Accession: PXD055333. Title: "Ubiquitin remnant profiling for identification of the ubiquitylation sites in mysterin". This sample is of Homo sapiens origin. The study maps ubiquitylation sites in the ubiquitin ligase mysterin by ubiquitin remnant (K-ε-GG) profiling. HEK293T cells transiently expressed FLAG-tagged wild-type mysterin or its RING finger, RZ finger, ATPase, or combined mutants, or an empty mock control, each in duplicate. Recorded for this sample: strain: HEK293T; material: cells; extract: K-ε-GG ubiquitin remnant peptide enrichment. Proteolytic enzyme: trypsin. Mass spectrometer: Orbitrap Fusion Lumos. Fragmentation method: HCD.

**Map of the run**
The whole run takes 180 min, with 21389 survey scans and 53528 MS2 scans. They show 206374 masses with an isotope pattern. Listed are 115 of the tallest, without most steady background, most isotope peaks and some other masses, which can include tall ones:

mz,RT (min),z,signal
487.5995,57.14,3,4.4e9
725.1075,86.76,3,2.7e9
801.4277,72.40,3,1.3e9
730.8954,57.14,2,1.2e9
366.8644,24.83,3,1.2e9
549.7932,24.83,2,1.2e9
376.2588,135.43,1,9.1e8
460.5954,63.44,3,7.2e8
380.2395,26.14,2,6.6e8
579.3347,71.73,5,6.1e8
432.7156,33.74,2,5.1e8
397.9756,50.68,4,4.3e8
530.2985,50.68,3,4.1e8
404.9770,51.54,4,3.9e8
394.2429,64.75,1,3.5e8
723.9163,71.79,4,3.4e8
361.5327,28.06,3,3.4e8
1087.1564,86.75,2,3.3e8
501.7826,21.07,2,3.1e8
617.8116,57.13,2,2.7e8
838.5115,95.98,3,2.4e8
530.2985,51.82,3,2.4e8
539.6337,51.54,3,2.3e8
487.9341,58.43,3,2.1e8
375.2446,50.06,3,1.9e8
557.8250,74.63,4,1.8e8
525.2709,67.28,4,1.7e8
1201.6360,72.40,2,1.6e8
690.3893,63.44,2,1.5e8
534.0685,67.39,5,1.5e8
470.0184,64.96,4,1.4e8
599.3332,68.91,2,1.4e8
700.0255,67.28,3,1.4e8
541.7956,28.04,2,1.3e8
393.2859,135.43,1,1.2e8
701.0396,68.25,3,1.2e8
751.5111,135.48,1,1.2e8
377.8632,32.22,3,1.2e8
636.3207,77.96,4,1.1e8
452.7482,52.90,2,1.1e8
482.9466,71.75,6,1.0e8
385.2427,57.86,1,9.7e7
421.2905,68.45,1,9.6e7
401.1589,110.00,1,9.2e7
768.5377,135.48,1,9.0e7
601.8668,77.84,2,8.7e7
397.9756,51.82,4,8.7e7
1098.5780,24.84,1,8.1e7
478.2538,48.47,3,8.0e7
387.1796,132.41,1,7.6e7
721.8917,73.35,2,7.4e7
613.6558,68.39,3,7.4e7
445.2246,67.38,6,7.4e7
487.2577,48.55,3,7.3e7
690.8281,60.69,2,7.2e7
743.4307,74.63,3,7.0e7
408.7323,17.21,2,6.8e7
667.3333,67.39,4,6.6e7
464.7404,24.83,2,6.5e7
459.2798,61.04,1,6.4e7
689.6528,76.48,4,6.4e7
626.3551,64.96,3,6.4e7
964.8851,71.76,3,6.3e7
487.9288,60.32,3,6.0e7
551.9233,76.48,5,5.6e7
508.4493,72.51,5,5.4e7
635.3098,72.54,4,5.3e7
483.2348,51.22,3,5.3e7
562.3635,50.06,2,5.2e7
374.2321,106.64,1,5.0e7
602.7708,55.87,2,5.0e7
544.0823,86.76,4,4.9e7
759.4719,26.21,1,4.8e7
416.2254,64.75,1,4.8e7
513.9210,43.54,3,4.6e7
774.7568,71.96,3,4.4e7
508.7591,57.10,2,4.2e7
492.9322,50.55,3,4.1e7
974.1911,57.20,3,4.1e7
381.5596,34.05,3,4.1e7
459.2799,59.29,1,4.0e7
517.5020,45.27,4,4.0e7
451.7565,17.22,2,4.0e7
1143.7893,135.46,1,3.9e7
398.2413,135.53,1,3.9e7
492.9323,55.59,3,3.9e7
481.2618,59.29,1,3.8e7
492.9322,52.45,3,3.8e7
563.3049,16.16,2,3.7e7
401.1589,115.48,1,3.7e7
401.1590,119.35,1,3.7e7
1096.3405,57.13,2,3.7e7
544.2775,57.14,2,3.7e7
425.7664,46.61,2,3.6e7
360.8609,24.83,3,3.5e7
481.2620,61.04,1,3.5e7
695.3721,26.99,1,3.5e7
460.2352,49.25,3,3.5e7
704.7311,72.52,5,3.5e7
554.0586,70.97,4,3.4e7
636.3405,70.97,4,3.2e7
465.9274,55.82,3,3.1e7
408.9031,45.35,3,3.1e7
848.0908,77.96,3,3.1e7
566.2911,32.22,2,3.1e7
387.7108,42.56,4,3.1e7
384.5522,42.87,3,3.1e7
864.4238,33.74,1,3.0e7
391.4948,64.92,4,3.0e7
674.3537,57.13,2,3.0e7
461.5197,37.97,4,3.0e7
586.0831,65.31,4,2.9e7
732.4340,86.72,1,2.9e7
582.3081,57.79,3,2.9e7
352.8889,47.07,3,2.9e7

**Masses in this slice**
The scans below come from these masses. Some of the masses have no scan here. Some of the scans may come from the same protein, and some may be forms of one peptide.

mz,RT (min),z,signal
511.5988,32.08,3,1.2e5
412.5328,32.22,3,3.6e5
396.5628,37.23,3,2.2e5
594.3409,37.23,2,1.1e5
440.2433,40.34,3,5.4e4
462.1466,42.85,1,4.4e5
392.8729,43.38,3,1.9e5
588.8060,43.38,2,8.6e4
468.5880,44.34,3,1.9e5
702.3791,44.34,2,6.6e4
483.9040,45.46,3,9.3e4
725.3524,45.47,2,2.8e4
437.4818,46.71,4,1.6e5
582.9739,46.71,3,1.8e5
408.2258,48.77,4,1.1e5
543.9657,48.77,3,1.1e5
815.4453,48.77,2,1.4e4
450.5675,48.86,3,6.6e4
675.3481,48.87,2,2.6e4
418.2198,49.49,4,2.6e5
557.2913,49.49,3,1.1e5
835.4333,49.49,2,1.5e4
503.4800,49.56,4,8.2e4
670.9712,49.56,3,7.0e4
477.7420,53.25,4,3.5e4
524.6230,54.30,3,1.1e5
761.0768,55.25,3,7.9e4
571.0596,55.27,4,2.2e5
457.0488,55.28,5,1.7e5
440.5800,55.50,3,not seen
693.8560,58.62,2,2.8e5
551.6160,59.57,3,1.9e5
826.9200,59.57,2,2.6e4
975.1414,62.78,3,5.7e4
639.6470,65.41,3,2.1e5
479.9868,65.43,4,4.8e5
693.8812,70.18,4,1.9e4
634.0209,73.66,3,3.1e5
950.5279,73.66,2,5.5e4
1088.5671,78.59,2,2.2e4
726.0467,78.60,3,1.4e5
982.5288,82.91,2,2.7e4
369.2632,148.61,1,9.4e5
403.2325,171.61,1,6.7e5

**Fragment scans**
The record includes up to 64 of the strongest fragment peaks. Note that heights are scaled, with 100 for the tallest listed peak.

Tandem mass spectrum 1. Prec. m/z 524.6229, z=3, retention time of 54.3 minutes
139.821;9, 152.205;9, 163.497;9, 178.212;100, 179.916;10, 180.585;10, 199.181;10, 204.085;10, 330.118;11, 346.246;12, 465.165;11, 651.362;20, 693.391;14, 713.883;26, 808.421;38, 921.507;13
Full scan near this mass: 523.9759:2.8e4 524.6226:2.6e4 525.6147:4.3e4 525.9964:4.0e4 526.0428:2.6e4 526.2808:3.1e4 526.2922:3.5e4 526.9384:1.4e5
Top hit: HK(+114.04)TVALDGTLFQK
Posterior probability: 0.90
Could also be: n/a
From: Structural maintenance of chromosomes protein 1A (SMC1A, Q14683)
Peak assignments: 651.362: b5; 693.391: y6; 808.421: y7; 921.507: y8

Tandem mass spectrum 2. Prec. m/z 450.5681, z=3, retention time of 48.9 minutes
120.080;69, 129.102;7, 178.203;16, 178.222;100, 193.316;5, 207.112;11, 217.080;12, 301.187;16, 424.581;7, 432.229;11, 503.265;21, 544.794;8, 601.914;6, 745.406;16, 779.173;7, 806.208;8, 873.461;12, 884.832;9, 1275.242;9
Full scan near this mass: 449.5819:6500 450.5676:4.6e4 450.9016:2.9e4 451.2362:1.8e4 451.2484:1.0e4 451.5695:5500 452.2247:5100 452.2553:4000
Top hit: FSELQK(+114.04)AMGPK
Posterior probability: 0.99
Could also be: n/a
From: Serine/threonine-protein phosphatase 2A 65 kDa regulatory subunit A beta isoform (PPP2R1B, P30154)
Peak assignments: 120.080: imm F; 129.102: y1-H2O; 207.112: a2; 217.080: int(SE); 301.187: y3; 432.229: y4; 503.265: y5; 745.406: y6; 873.461: y7

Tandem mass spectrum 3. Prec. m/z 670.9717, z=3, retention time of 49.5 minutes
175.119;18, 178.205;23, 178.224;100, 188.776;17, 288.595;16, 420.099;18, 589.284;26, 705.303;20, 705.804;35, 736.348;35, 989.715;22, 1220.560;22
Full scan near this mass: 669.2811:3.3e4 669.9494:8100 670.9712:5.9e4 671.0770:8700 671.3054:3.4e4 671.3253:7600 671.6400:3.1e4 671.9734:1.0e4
Top hit: EMVK(+114.04)AEEDTQFNYHR
Posterior probability: 0.90
Could also be: n/a
From: Structural maintenance of chromosomes protein 1A (SMC1A, Q14683)
Peak assignments: 175.119: y1; 589.284: y4; 705.303: y11++; 705.804: y11++ 13C; 736.348: y5

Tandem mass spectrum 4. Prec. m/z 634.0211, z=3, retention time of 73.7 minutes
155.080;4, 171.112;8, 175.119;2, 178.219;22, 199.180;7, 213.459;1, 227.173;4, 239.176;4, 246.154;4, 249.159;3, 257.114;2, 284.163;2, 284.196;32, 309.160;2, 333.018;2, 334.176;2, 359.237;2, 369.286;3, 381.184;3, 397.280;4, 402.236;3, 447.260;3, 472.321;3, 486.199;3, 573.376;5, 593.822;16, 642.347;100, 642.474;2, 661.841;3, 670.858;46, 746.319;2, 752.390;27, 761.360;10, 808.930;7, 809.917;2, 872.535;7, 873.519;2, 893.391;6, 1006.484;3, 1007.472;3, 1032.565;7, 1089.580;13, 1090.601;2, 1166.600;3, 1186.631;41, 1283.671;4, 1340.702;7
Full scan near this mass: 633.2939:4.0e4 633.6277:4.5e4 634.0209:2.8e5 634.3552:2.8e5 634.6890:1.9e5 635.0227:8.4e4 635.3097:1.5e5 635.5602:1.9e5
Top hit: GILLYGPPGC(+57.02)GK(+114.04)TLLAR
Posterior probability: 0.99
Could also be: n/a
From: Vesicle-fusing ATPase (NSF, P46459)
Peak assignments: 155.080: int(GP); 171.112: b2; 175.119: y1; 199.180: int(IL-CO); 227.173: int(IL); 246.154: y2; 284.196: b3; 334.176: int(LYG); 359.237: y3; 369.286: a4; 397.280: b4; 447.260: int(LLYG); 472.321: y4; 573.376: y5; 593.822: y10++; 642.347: y11++; 661.841: y12-H2O++; 670.858: y12++; 752.390: y13++; 808.930: y14++; 872.535: y7; 1032.565: y8; 1089.580: y9; 1186.631: y10; 1283.671: y11; 1340.702: y12

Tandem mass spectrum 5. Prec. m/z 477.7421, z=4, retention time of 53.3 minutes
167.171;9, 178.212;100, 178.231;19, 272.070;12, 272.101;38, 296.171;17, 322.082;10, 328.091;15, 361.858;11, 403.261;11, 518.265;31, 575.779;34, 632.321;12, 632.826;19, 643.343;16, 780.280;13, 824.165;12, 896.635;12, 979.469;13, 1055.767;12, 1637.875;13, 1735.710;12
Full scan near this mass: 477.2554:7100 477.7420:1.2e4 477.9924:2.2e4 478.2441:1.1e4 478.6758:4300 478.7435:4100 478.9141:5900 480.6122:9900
Top hit: VSDTK(+114.04)IDSIEDRYPR
Posterior probability: 0.90
Could also be: n/a
From: FAS-associated death domain protein (FADD, Q13158)
Peak assignments: 296.171: y4++; 518.265: y8++; 575.779: y9++; 632.321: y10++

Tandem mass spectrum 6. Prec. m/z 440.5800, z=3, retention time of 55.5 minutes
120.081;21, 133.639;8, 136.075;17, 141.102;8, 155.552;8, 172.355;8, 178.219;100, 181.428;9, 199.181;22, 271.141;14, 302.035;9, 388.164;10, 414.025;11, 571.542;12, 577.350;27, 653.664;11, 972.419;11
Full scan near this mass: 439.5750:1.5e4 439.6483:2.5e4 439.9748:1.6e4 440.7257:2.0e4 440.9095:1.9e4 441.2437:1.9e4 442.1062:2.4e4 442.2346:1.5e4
Top hit: MQQLK(+114.04)GFVVR
Posterior probability: 0.60
Could also be: n/a
From: Tyrosine-protein phosphatase non-receptor type 13 (PTPN13, Q12923), if the peptide is right
Peak assignments: 120.081: imm F; 388.164: b3; 577.350: y5

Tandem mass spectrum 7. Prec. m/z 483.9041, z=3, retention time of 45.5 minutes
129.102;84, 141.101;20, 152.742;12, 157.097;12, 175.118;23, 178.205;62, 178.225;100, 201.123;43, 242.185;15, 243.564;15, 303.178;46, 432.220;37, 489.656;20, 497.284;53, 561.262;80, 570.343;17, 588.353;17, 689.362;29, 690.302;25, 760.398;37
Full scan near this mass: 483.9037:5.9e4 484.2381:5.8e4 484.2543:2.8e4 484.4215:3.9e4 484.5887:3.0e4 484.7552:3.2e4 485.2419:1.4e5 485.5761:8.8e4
Top hit: K(+114.04)LFADAEEEQR
Posterior probability: 0.99
Could also be: n/a
From: Vesicle-fusing ATPase (NSF, P46459)
Peak assignments: 175.118: y1; 303.178: y2; 432.220: y3; 561.262: y4; 689.362: b5; 690.302: y5; 760.398: b6

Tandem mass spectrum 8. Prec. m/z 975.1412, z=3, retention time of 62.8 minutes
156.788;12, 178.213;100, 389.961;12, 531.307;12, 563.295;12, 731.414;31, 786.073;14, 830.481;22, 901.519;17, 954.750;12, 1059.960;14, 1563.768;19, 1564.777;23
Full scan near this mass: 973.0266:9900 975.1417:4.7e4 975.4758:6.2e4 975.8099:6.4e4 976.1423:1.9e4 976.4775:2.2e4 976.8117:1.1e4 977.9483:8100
Top hit: LATTAC(+57.02)TLGDGEAVGADSGTSSAVSLK(+114.04)NR
Posterior probability: 0.60
Could also be: n/a
From: SUN domain-containing protein 1 (SUN1, O94901), if the peptide is right
Peak assignments: 731.414: y5; 830.481: y6; 901.519: y7; 1563.768: y15; 1564.777: y15 13C

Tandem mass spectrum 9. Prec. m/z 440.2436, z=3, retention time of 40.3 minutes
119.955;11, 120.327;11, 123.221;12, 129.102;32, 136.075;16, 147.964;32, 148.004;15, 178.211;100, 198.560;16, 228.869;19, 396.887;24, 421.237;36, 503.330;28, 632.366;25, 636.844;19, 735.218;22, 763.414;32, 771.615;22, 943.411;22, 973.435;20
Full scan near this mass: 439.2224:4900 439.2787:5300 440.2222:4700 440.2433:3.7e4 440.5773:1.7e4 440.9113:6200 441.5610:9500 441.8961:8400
Top hit: K(+114.04)AEIMESIKR
Posterior probability: 0.90
Could also be: n/a
From: Structural maintenance of chromosomes protein 1A (SMC1A, Q14683)
Peak assignments: 503.330: y4; 632.366: y5; 763.414: y6

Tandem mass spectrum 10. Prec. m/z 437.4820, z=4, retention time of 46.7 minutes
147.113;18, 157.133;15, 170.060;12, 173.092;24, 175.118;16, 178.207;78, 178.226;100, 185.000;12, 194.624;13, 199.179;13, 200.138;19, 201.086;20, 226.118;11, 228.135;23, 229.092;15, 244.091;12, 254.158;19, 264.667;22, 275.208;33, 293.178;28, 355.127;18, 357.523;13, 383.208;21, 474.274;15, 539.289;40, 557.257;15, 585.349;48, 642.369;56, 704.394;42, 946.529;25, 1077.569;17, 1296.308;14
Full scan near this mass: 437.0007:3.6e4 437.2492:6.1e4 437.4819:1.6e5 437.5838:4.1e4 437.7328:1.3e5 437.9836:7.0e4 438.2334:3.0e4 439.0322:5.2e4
Top hit: IAEENIMK(+114.04)SNIDKK
Posterior probability: 0.90
Could also be: n/a
From: Protein FAM50A (FAM50A, Q14320)
Peak assignments: 147.113: y1; 157.133: a2; 275.208: y2; 539.289: y8++; 557.257: b5; 704.394: y6; 946.529: y7; 1077.569: y8

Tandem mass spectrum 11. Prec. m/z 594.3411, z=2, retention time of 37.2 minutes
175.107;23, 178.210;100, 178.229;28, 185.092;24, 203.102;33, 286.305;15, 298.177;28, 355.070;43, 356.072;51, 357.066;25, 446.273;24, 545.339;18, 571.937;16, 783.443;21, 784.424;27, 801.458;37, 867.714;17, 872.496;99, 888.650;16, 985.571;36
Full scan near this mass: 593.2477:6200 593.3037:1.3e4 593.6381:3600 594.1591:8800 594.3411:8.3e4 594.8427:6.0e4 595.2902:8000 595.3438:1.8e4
Top hit: TTIAQQVK(+114.04)GK
Posterior probability: 0.98
Could also be: n/a
From: Vesicle-fusing ATPase (NSF, P46459)
Peak assignments: 175.107: a2; 185.092: b2-H2O; 203.102: b2; 298.177: b3-H2O; 446.273: y3; 545.339: y4; 784.424: y6-NH3; 801.458: y6; 872.496: y7; 985.571: y8

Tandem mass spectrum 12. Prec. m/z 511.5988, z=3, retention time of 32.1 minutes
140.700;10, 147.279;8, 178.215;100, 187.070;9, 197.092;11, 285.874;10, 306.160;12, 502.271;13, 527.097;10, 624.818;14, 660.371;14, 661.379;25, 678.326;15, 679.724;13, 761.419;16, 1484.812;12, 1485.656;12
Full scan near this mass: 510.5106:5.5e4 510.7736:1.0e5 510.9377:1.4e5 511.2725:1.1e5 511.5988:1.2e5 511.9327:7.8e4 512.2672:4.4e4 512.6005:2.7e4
Top hit: no peptide assigned

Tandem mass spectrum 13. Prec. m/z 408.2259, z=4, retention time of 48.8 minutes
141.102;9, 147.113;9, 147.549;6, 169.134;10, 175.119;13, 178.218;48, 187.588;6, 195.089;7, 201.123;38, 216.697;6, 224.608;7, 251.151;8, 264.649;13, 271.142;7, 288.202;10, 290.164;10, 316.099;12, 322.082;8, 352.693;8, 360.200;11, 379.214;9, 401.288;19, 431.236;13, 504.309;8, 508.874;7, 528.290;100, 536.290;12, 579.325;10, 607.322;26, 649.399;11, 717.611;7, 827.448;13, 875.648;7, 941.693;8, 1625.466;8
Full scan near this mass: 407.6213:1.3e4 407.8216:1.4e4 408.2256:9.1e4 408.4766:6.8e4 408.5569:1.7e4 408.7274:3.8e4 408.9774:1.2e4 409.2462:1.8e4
Top hit: DLIHGAPVGK(+114.04)PAANR
Posterior probability: 0.99
Could also be: n/a
From: Structural maintenance of chromosomes protein 1A (SMC1A, Q14683)
Peak assignments: 175.119: y1; 195.089: int(HG); 201.123: a2; 251.151: int(IH); 264.649: y5++; 352.693: b7++; 360.200: y3; 431.236: y4; 528.290: y5; 579.325: a6; 607.322: b6; 827.448: y7

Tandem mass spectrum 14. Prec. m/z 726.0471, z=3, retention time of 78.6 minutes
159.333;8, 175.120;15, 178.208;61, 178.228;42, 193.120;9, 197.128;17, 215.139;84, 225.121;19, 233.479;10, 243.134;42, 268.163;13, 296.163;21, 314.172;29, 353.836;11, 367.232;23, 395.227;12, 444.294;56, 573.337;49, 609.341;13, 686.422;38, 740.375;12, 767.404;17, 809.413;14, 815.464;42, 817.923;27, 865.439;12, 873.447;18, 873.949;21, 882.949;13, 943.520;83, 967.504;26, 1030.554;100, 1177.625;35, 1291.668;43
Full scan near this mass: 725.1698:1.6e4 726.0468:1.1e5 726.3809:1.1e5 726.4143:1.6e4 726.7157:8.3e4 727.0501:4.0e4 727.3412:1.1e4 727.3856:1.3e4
Top hit: ELAVETK(+114.04)NFSGAELEGLVR
Posterior probability: 0.99
Could also be: n/a
From: Vesicle-fusing ATPase (NSF, P46459)
Peak assignments: 175.120: y1; 215.139: a2; 225.121: b2-H2O; 243.134: b2; 296.163: b3-H2O; 314.172: b3; 395.227: b4-H2O; 444.294: y4; 573.337: y5; 686.422: y6; 767.404: y13++; 809.413: y14-NH3++; 815.464: y7; 873.447: y15-H2O++; 873.949: y15-H2O++ 13C; 943.520: y9; 967.504: y17++; 1030.554: y10; 1177.625: y11; 1291.668: y12

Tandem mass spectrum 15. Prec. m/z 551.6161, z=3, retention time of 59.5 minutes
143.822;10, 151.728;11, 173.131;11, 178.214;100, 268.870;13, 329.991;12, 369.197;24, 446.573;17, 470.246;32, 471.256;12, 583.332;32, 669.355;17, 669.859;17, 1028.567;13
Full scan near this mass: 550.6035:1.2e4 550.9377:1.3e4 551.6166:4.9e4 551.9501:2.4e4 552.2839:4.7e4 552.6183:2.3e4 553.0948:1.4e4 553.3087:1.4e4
Top hit: (-17.03)-QGFPMK(+114.04)QGVLTHGR
Posterior probability: 0.90
Could also be: n/a
From: Small ribosomal subunit protein eS6 (RPS6, P62753)
Peak assignments: 369.197: y3; 446.573: y11+++; 470.246: y4; 583.332: y5; 669.355: y11++; 669.859: y11++ 13C

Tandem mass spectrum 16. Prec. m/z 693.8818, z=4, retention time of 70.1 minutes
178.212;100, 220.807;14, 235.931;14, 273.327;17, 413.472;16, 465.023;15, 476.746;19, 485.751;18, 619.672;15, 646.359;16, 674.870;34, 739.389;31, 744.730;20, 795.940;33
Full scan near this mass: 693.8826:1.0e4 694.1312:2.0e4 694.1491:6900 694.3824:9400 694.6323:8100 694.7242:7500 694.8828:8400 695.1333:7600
Top hit: NSDRTPLVSVLLEGPPHSGKTALAAK(+114.04)
Posterior probability: 0.30
Could also be: NSDRTPLVSVLLEGPPHSGK(+114.04)TALAAK (0.30)
The peaks do not settle the modification site.
From: Vesicle-fusing ATPase (NSF, P46459), if the peptide is right
Peak assignments (first sequence): 476.746: b9-H2O++; 485.751: b9++; 646.359: y12++; 674.870: y13++; 739.389: y14++; 795.940: y15++

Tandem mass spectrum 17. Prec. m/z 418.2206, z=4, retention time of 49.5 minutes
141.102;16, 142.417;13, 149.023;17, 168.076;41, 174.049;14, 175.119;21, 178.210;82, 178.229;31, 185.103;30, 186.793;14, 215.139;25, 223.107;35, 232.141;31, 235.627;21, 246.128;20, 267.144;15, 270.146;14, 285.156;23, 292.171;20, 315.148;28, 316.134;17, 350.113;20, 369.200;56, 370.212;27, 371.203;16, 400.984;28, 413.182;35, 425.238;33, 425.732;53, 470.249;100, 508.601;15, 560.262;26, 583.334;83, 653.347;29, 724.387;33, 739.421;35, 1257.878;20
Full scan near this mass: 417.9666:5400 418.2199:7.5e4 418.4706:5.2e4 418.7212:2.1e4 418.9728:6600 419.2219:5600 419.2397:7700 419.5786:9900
Against scan 15, the neutral mass is about 17.03 Da heavier. Shared peaks include that scan's y3, y4 and y5.
Top hit: QGFPMK(+114.04)QGVLTHGR
Posterior probability: 0.90
Could also be: n/a
From: Small ribosomal subunit protein eS6 (RPS6, P62753)
Peak assignments: 168.076: b2-H2O; 175.119: y1; 185.103: y3++; 215.139: int(LT); 232.141: y2; 235.627: y4++; 285.156: int(QGV); 292.171: y5++; 315.148: b3-H2O; 316.134: b3-NH3; 369.200: y3; 370.212: y7++; 371.203: int(K(+114.04)Q); 413.182: b4-NH3; 425.238: y8-H2O++; 425.732: y8-NH3++; 470.249: y4; 583.334: y5; 739.421: y7

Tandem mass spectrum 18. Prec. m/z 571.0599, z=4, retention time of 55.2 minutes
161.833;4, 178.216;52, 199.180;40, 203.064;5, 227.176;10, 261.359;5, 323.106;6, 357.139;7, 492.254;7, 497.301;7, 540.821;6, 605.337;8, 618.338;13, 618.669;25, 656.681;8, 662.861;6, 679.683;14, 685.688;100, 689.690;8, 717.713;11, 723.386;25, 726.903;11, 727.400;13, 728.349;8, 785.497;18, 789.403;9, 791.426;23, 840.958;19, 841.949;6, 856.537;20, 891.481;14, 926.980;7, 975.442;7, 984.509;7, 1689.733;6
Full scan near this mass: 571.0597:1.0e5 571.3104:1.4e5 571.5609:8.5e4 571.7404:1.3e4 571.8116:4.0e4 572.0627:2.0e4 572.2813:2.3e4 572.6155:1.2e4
Top hit: LLSDATVEKDESHAGK(+114.04)VVLR
Posterior probability: 0.99
Could also be: n/a
From: Protein FAM50A (FAM50A, Q14320)
Peak assignments: 199.180: a2; 227.176: b2; 497.301: y8++; 540.821: y9++; 605.337: y10++; 618.338: y16+++; 618.669: y16+++ 13C; 656.681: y17+++; 662.861: y11++; 685.688: y18+++; 723.386: y19+++; 726.903: y12++; 727.400: y12++ 13C; 785.497: y6; 791.426: y13++; 840.958: y14++; 856.537: y7; 891.481: y15++; 984.509: y17++

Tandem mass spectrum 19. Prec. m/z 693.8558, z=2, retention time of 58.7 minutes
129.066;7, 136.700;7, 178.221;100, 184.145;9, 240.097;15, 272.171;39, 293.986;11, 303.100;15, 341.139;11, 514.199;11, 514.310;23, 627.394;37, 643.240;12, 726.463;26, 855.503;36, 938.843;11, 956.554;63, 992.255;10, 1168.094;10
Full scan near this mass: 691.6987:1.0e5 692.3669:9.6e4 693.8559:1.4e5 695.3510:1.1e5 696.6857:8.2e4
Top hit: (+42.01)-MEQTEVLK(+114.04)PR
Posterior probability: 0.99
Could also be: n/a
From: Cysteine dioxygenase type 1 (CDO1, Q16878)
Peak assignments: 272.171: y2; 303.100: b2; 514.199: b4-H2O; 514.310: y3; 627.394: y4; 643.240: b5-H2O; 726.463: y5; 855.503: y6; 956.554: y7

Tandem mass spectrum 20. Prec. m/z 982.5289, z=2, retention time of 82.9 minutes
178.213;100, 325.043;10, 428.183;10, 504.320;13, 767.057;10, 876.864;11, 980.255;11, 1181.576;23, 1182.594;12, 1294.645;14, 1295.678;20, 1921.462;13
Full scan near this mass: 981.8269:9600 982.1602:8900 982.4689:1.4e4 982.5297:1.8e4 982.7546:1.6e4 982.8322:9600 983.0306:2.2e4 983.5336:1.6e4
Top hit: TALAAK(+114.04)IAEESNFPFIK
Posterior probability: 0.60
Could also be: n/a
From: Vesicle-fusing ATPase (NSF, P46459), if the peptide is right
Peak assignments: 504.320: y4; 1181.576: y10; 1182.594: b11-NH3; 1294.645: y11; 1295.678: b12-H2O

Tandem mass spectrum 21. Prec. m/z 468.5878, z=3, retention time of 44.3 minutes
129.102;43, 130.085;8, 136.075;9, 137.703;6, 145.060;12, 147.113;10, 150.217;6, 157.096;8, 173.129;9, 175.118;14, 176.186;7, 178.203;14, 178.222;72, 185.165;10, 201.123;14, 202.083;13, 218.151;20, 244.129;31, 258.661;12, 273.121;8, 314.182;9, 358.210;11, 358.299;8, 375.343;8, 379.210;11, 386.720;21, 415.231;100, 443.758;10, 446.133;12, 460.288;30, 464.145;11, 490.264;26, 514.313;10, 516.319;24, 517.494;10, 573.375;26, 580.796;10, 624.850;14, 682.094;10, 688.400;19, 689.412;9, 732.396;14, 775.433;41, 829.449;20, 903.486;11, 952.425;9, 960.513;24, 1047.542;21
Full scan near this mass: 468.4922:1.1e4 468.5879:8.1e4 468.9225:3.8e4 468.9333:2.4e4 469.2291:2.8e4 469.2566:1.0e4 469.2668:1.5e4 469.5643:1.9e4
Top hit: SGVISGGASDLK(+114.04)AK
Posterior probability: 0.99
Could also be: n/a
From: Structural maintenance of chromosomes protein 1A (SMC1A, Q14683)
Peak assignments: 129.102: y1-H2O; 130.085: y1-NH3; 145.060: b2; 147.113: y1; 157.096: int(GV); 201.123: y2-NH3; 202.083: int(SGG); 218.151: y2; 244.129: b3; 273.121: int(SGGA); 314.182: int(K(+114.04)A); 379.210: y6-H2O++; 460.288: y3; 573.375: y4; 688.400: y5; 775.433: y6; 829.449: y7-NH3; 903.486: y8; 960.513: y9; 1047.542: y10

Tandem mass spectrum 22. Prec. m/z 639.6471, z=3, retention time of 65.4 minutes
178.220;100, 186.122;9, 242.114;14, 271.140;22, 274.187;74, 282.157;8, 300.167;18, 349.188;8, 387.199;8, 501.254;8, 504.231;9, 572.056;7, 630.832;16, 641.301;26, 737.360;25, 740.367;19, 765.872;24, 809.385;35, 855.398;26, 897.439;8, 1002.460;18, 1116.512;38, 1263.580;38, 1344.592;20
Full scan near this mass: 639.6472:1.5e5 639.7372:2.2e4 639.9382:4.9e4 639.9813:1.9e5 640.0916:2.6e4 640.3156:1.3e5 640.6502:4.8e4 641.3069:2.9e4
Top hit: GK(+114.04)SGPLFNFDVHDDVR
Posterior probability: 0.99
Could also be: n/a
From: Protein FAM50A (FAM50A, Q14320)
Peak assignments: 242.114: int(SGP); 271.140: b5++; 274.187: y2; 282.157: b2-H2O; 300.167: b2; 387.199: b3; 641.301: y5; 737.360: y12++; 740.367: y6; 765.872: y13++; 809.385: y14++; 855.398: y7; 1002.460: y8; 1116.512: y9; 1263.580: y10

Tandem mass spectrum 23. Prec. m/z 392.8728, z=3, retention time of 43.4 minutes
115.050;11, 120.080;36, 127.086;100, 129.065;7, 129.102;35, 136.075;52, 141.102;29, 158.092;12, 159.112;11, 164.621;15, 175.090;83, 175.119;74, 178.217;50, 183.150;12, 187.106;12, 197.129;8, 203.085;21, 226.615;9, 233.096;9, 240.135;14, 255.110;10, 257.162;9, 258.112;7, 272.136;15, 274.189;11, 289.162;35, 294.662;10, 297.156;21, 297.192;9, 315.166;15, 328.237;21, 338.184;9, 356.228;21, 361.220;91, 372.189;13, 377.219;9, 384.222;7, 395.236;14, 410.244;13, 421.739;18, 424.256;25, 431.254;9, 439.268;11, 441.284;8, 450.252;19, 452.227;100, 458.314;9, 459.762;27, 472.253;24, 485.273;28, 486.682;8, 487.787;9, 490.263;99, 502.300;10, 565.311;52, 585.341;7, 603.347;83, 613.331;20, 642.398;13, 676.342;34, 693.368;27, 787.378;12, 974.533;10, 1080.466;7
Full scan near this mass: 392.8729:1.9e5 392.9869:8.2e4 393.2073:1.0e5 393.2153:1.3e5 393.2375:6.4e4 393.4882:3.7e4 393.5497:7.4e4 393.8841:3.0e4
Top hit: AMEK(+114.04)LESVR
Posterior probability: 0.99
Could also be: n/a
From: Structural maintenance of chromosomes protein 1A (SMC1A, Q14683)
Peak assignments: 158.092: y1-NH3; 175.090: a2; 175.119: y1; 203.085: b2; 257.162: y2-NH3; 274.189: y2; 361.220: y3; 472.253: y4-H2O; 485.273: int(EK(+114.04)L); 490.263: y4; 585.341: y5-H2O; 603.347: y5; 974.533: y7

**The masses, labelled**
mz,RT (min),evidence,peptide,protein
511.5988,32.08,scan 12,unlabelled,-
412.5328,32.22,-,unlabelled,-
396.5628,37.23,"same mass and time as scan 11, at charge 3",TTIAQQVK(+114.04)GK,NSF
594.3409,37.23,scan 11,TTIAQQVK(+114.04)GK,NSF
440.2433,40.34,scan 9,K(+114.04)AEIMESIKR,SMC1A
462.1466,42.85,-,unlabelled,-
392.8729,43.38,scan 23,AMEK(+114.04)LESVR,SMC1A
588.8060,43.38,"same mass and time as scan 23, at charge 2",AMEK(+114.04)LESVR,SMC1A
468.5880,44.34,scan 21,SGVISGGASDLK(+114.04)AK,SMC1A
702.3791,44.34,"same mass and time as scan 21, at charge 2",SGVISGGASDLK(+114.04)AK,SMC1A
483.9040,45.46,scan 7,K(+114.04)LFADAEEEQR,NSF
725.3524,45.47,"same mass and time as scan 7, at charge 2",K(+114.04)LFADAEEEQR,NSF
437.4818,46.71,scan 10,IAEENIMK(+114.04)SNIDKK,FAM50A
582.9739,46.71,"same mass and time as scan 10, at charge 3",IAEENIMK(+114.04)SNIDKK,FAM50A
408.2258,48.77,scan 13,DLIHGAPVGK(+114.04)PAANR,SMC1A
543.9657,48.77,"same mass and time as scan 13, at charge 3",DLIHGAPVGK(+114.04)PAANR,SMC1A
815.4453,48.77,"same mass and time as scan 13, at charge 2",DLIHGAPVGK(+114.04)PAANR,SMC1A
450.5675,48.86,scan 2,FSELQK(+114.04)AMGPK,PPP2R1B
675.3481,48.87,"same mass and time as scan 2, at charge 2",FSELQK(+114.04)AMGPK,PPP2R1B
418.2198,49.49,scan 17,QGFPMK(+114.04)QGVLTHGR,RPS6
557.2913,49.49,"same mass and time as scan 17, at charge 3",QGFPMK(+114.04)QGVLTHGR,RPS6
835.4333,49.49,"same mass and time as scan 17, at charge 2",QGFPMK(+114.04)QGVLTHGR,RPS6
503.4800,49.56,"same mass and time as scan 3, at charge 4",EMVK(+114.04)AEEDTQFNYHR,SMC1A
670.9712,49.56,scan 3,EMVK(+114.04)AEEDTQFNYHR,SMC1A
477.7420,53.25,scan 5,VSDTK(+114.04)IDSIEDRYPR,FADD
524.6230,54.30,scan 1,HK(+114.04)TVALDGTLFQK,SMC1A
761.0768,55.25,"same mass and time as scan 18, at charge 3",LLSDATVEKDESHAGK(+114.04)VVLR,FAM50A
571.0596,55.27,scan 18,LLSDATVEKDESHAGK(+114.04)VVLR,FAM50A
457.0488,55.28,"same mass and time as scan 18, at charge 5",LLSDATVEKDESHAGK(+114.04)VVLR,FAM50A
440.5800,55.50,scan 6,MQQLK(+114.04)GFVVR (uncertain),"PTPN13, if the peptide is right"
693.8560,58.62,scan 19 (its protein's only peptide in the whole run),(+42.01)-MEQTEVLK(+114.04)PR,CDO1 (rests on one peptide)
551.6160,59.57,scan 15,(-17.03)-QGFPMK(+114.04)QGVLTHGR,RPS6
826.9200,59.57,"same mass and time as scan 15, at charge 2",(-17.03)-QGFPMK(+114.04)QGVLTHGR,RPS6
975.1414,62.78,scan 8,LATTAC(+57.02)TLGDGEAVGADSGTSSAVSLK(+114.04)NR (uncertain),"SUN1, if the peptide is right"
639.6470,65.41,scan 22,GK(+114.04)SGPLFNFDVHDDVR,FAM50A
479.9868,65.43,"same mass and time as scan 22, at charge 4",GK(+114.04)SGPLFNFDVHDDVR,FAM50A
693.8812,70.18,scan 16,NSDRTPLVSVLLEGPPHSGKTALAAK(+114.04) (only a guess),"NSF, if the peptide is right"
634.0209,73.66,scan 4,GILLYGPPGC(+57.02)GK(+114.04)TLLAR,NSF
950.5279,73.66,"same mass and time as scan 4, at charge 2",GILLYGPPGC(+57.02)GK(+114.04)TLLAR,NSF
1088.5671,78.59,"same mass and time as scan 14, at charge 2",ELAVETK(+114.04)NFSGAELEGLVR,NSF
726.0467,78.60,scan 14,ELAVETK(+114.04)NFSGAELEGLVR,NSF
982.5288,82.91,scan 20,TALAAK(+114.04)IAEESNFPFIK (uncertain),"NSF, if the peptide is right"
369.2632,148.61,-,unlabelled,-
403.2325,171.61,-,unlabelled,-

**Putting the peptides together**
- Scans 1, 3, 9, 13, 21 and 23: 6 peptides of Structural maintenance of chromosomes protein 1A (SMC1A, Q14683). These scans cover residues 63-77, 174-188, 500-509, 636-662 and 1027-1035 of its 1233 residues.
- Scans 4, 7, 11 and 14: 4 peptides of Vesicle-fusing ATPase (NSF, P46459). These scans cover residues 255-271, 304-314, 428-446 and 692-701 of its 744 residues. Scans 16 and 20 may belong here too.
- Scans 10, 18 and 22: 3 peptides of Protein FAM50A (FAM50A, Q14320). These scans cover residues 35-48 and 274-309 of its 339 residues.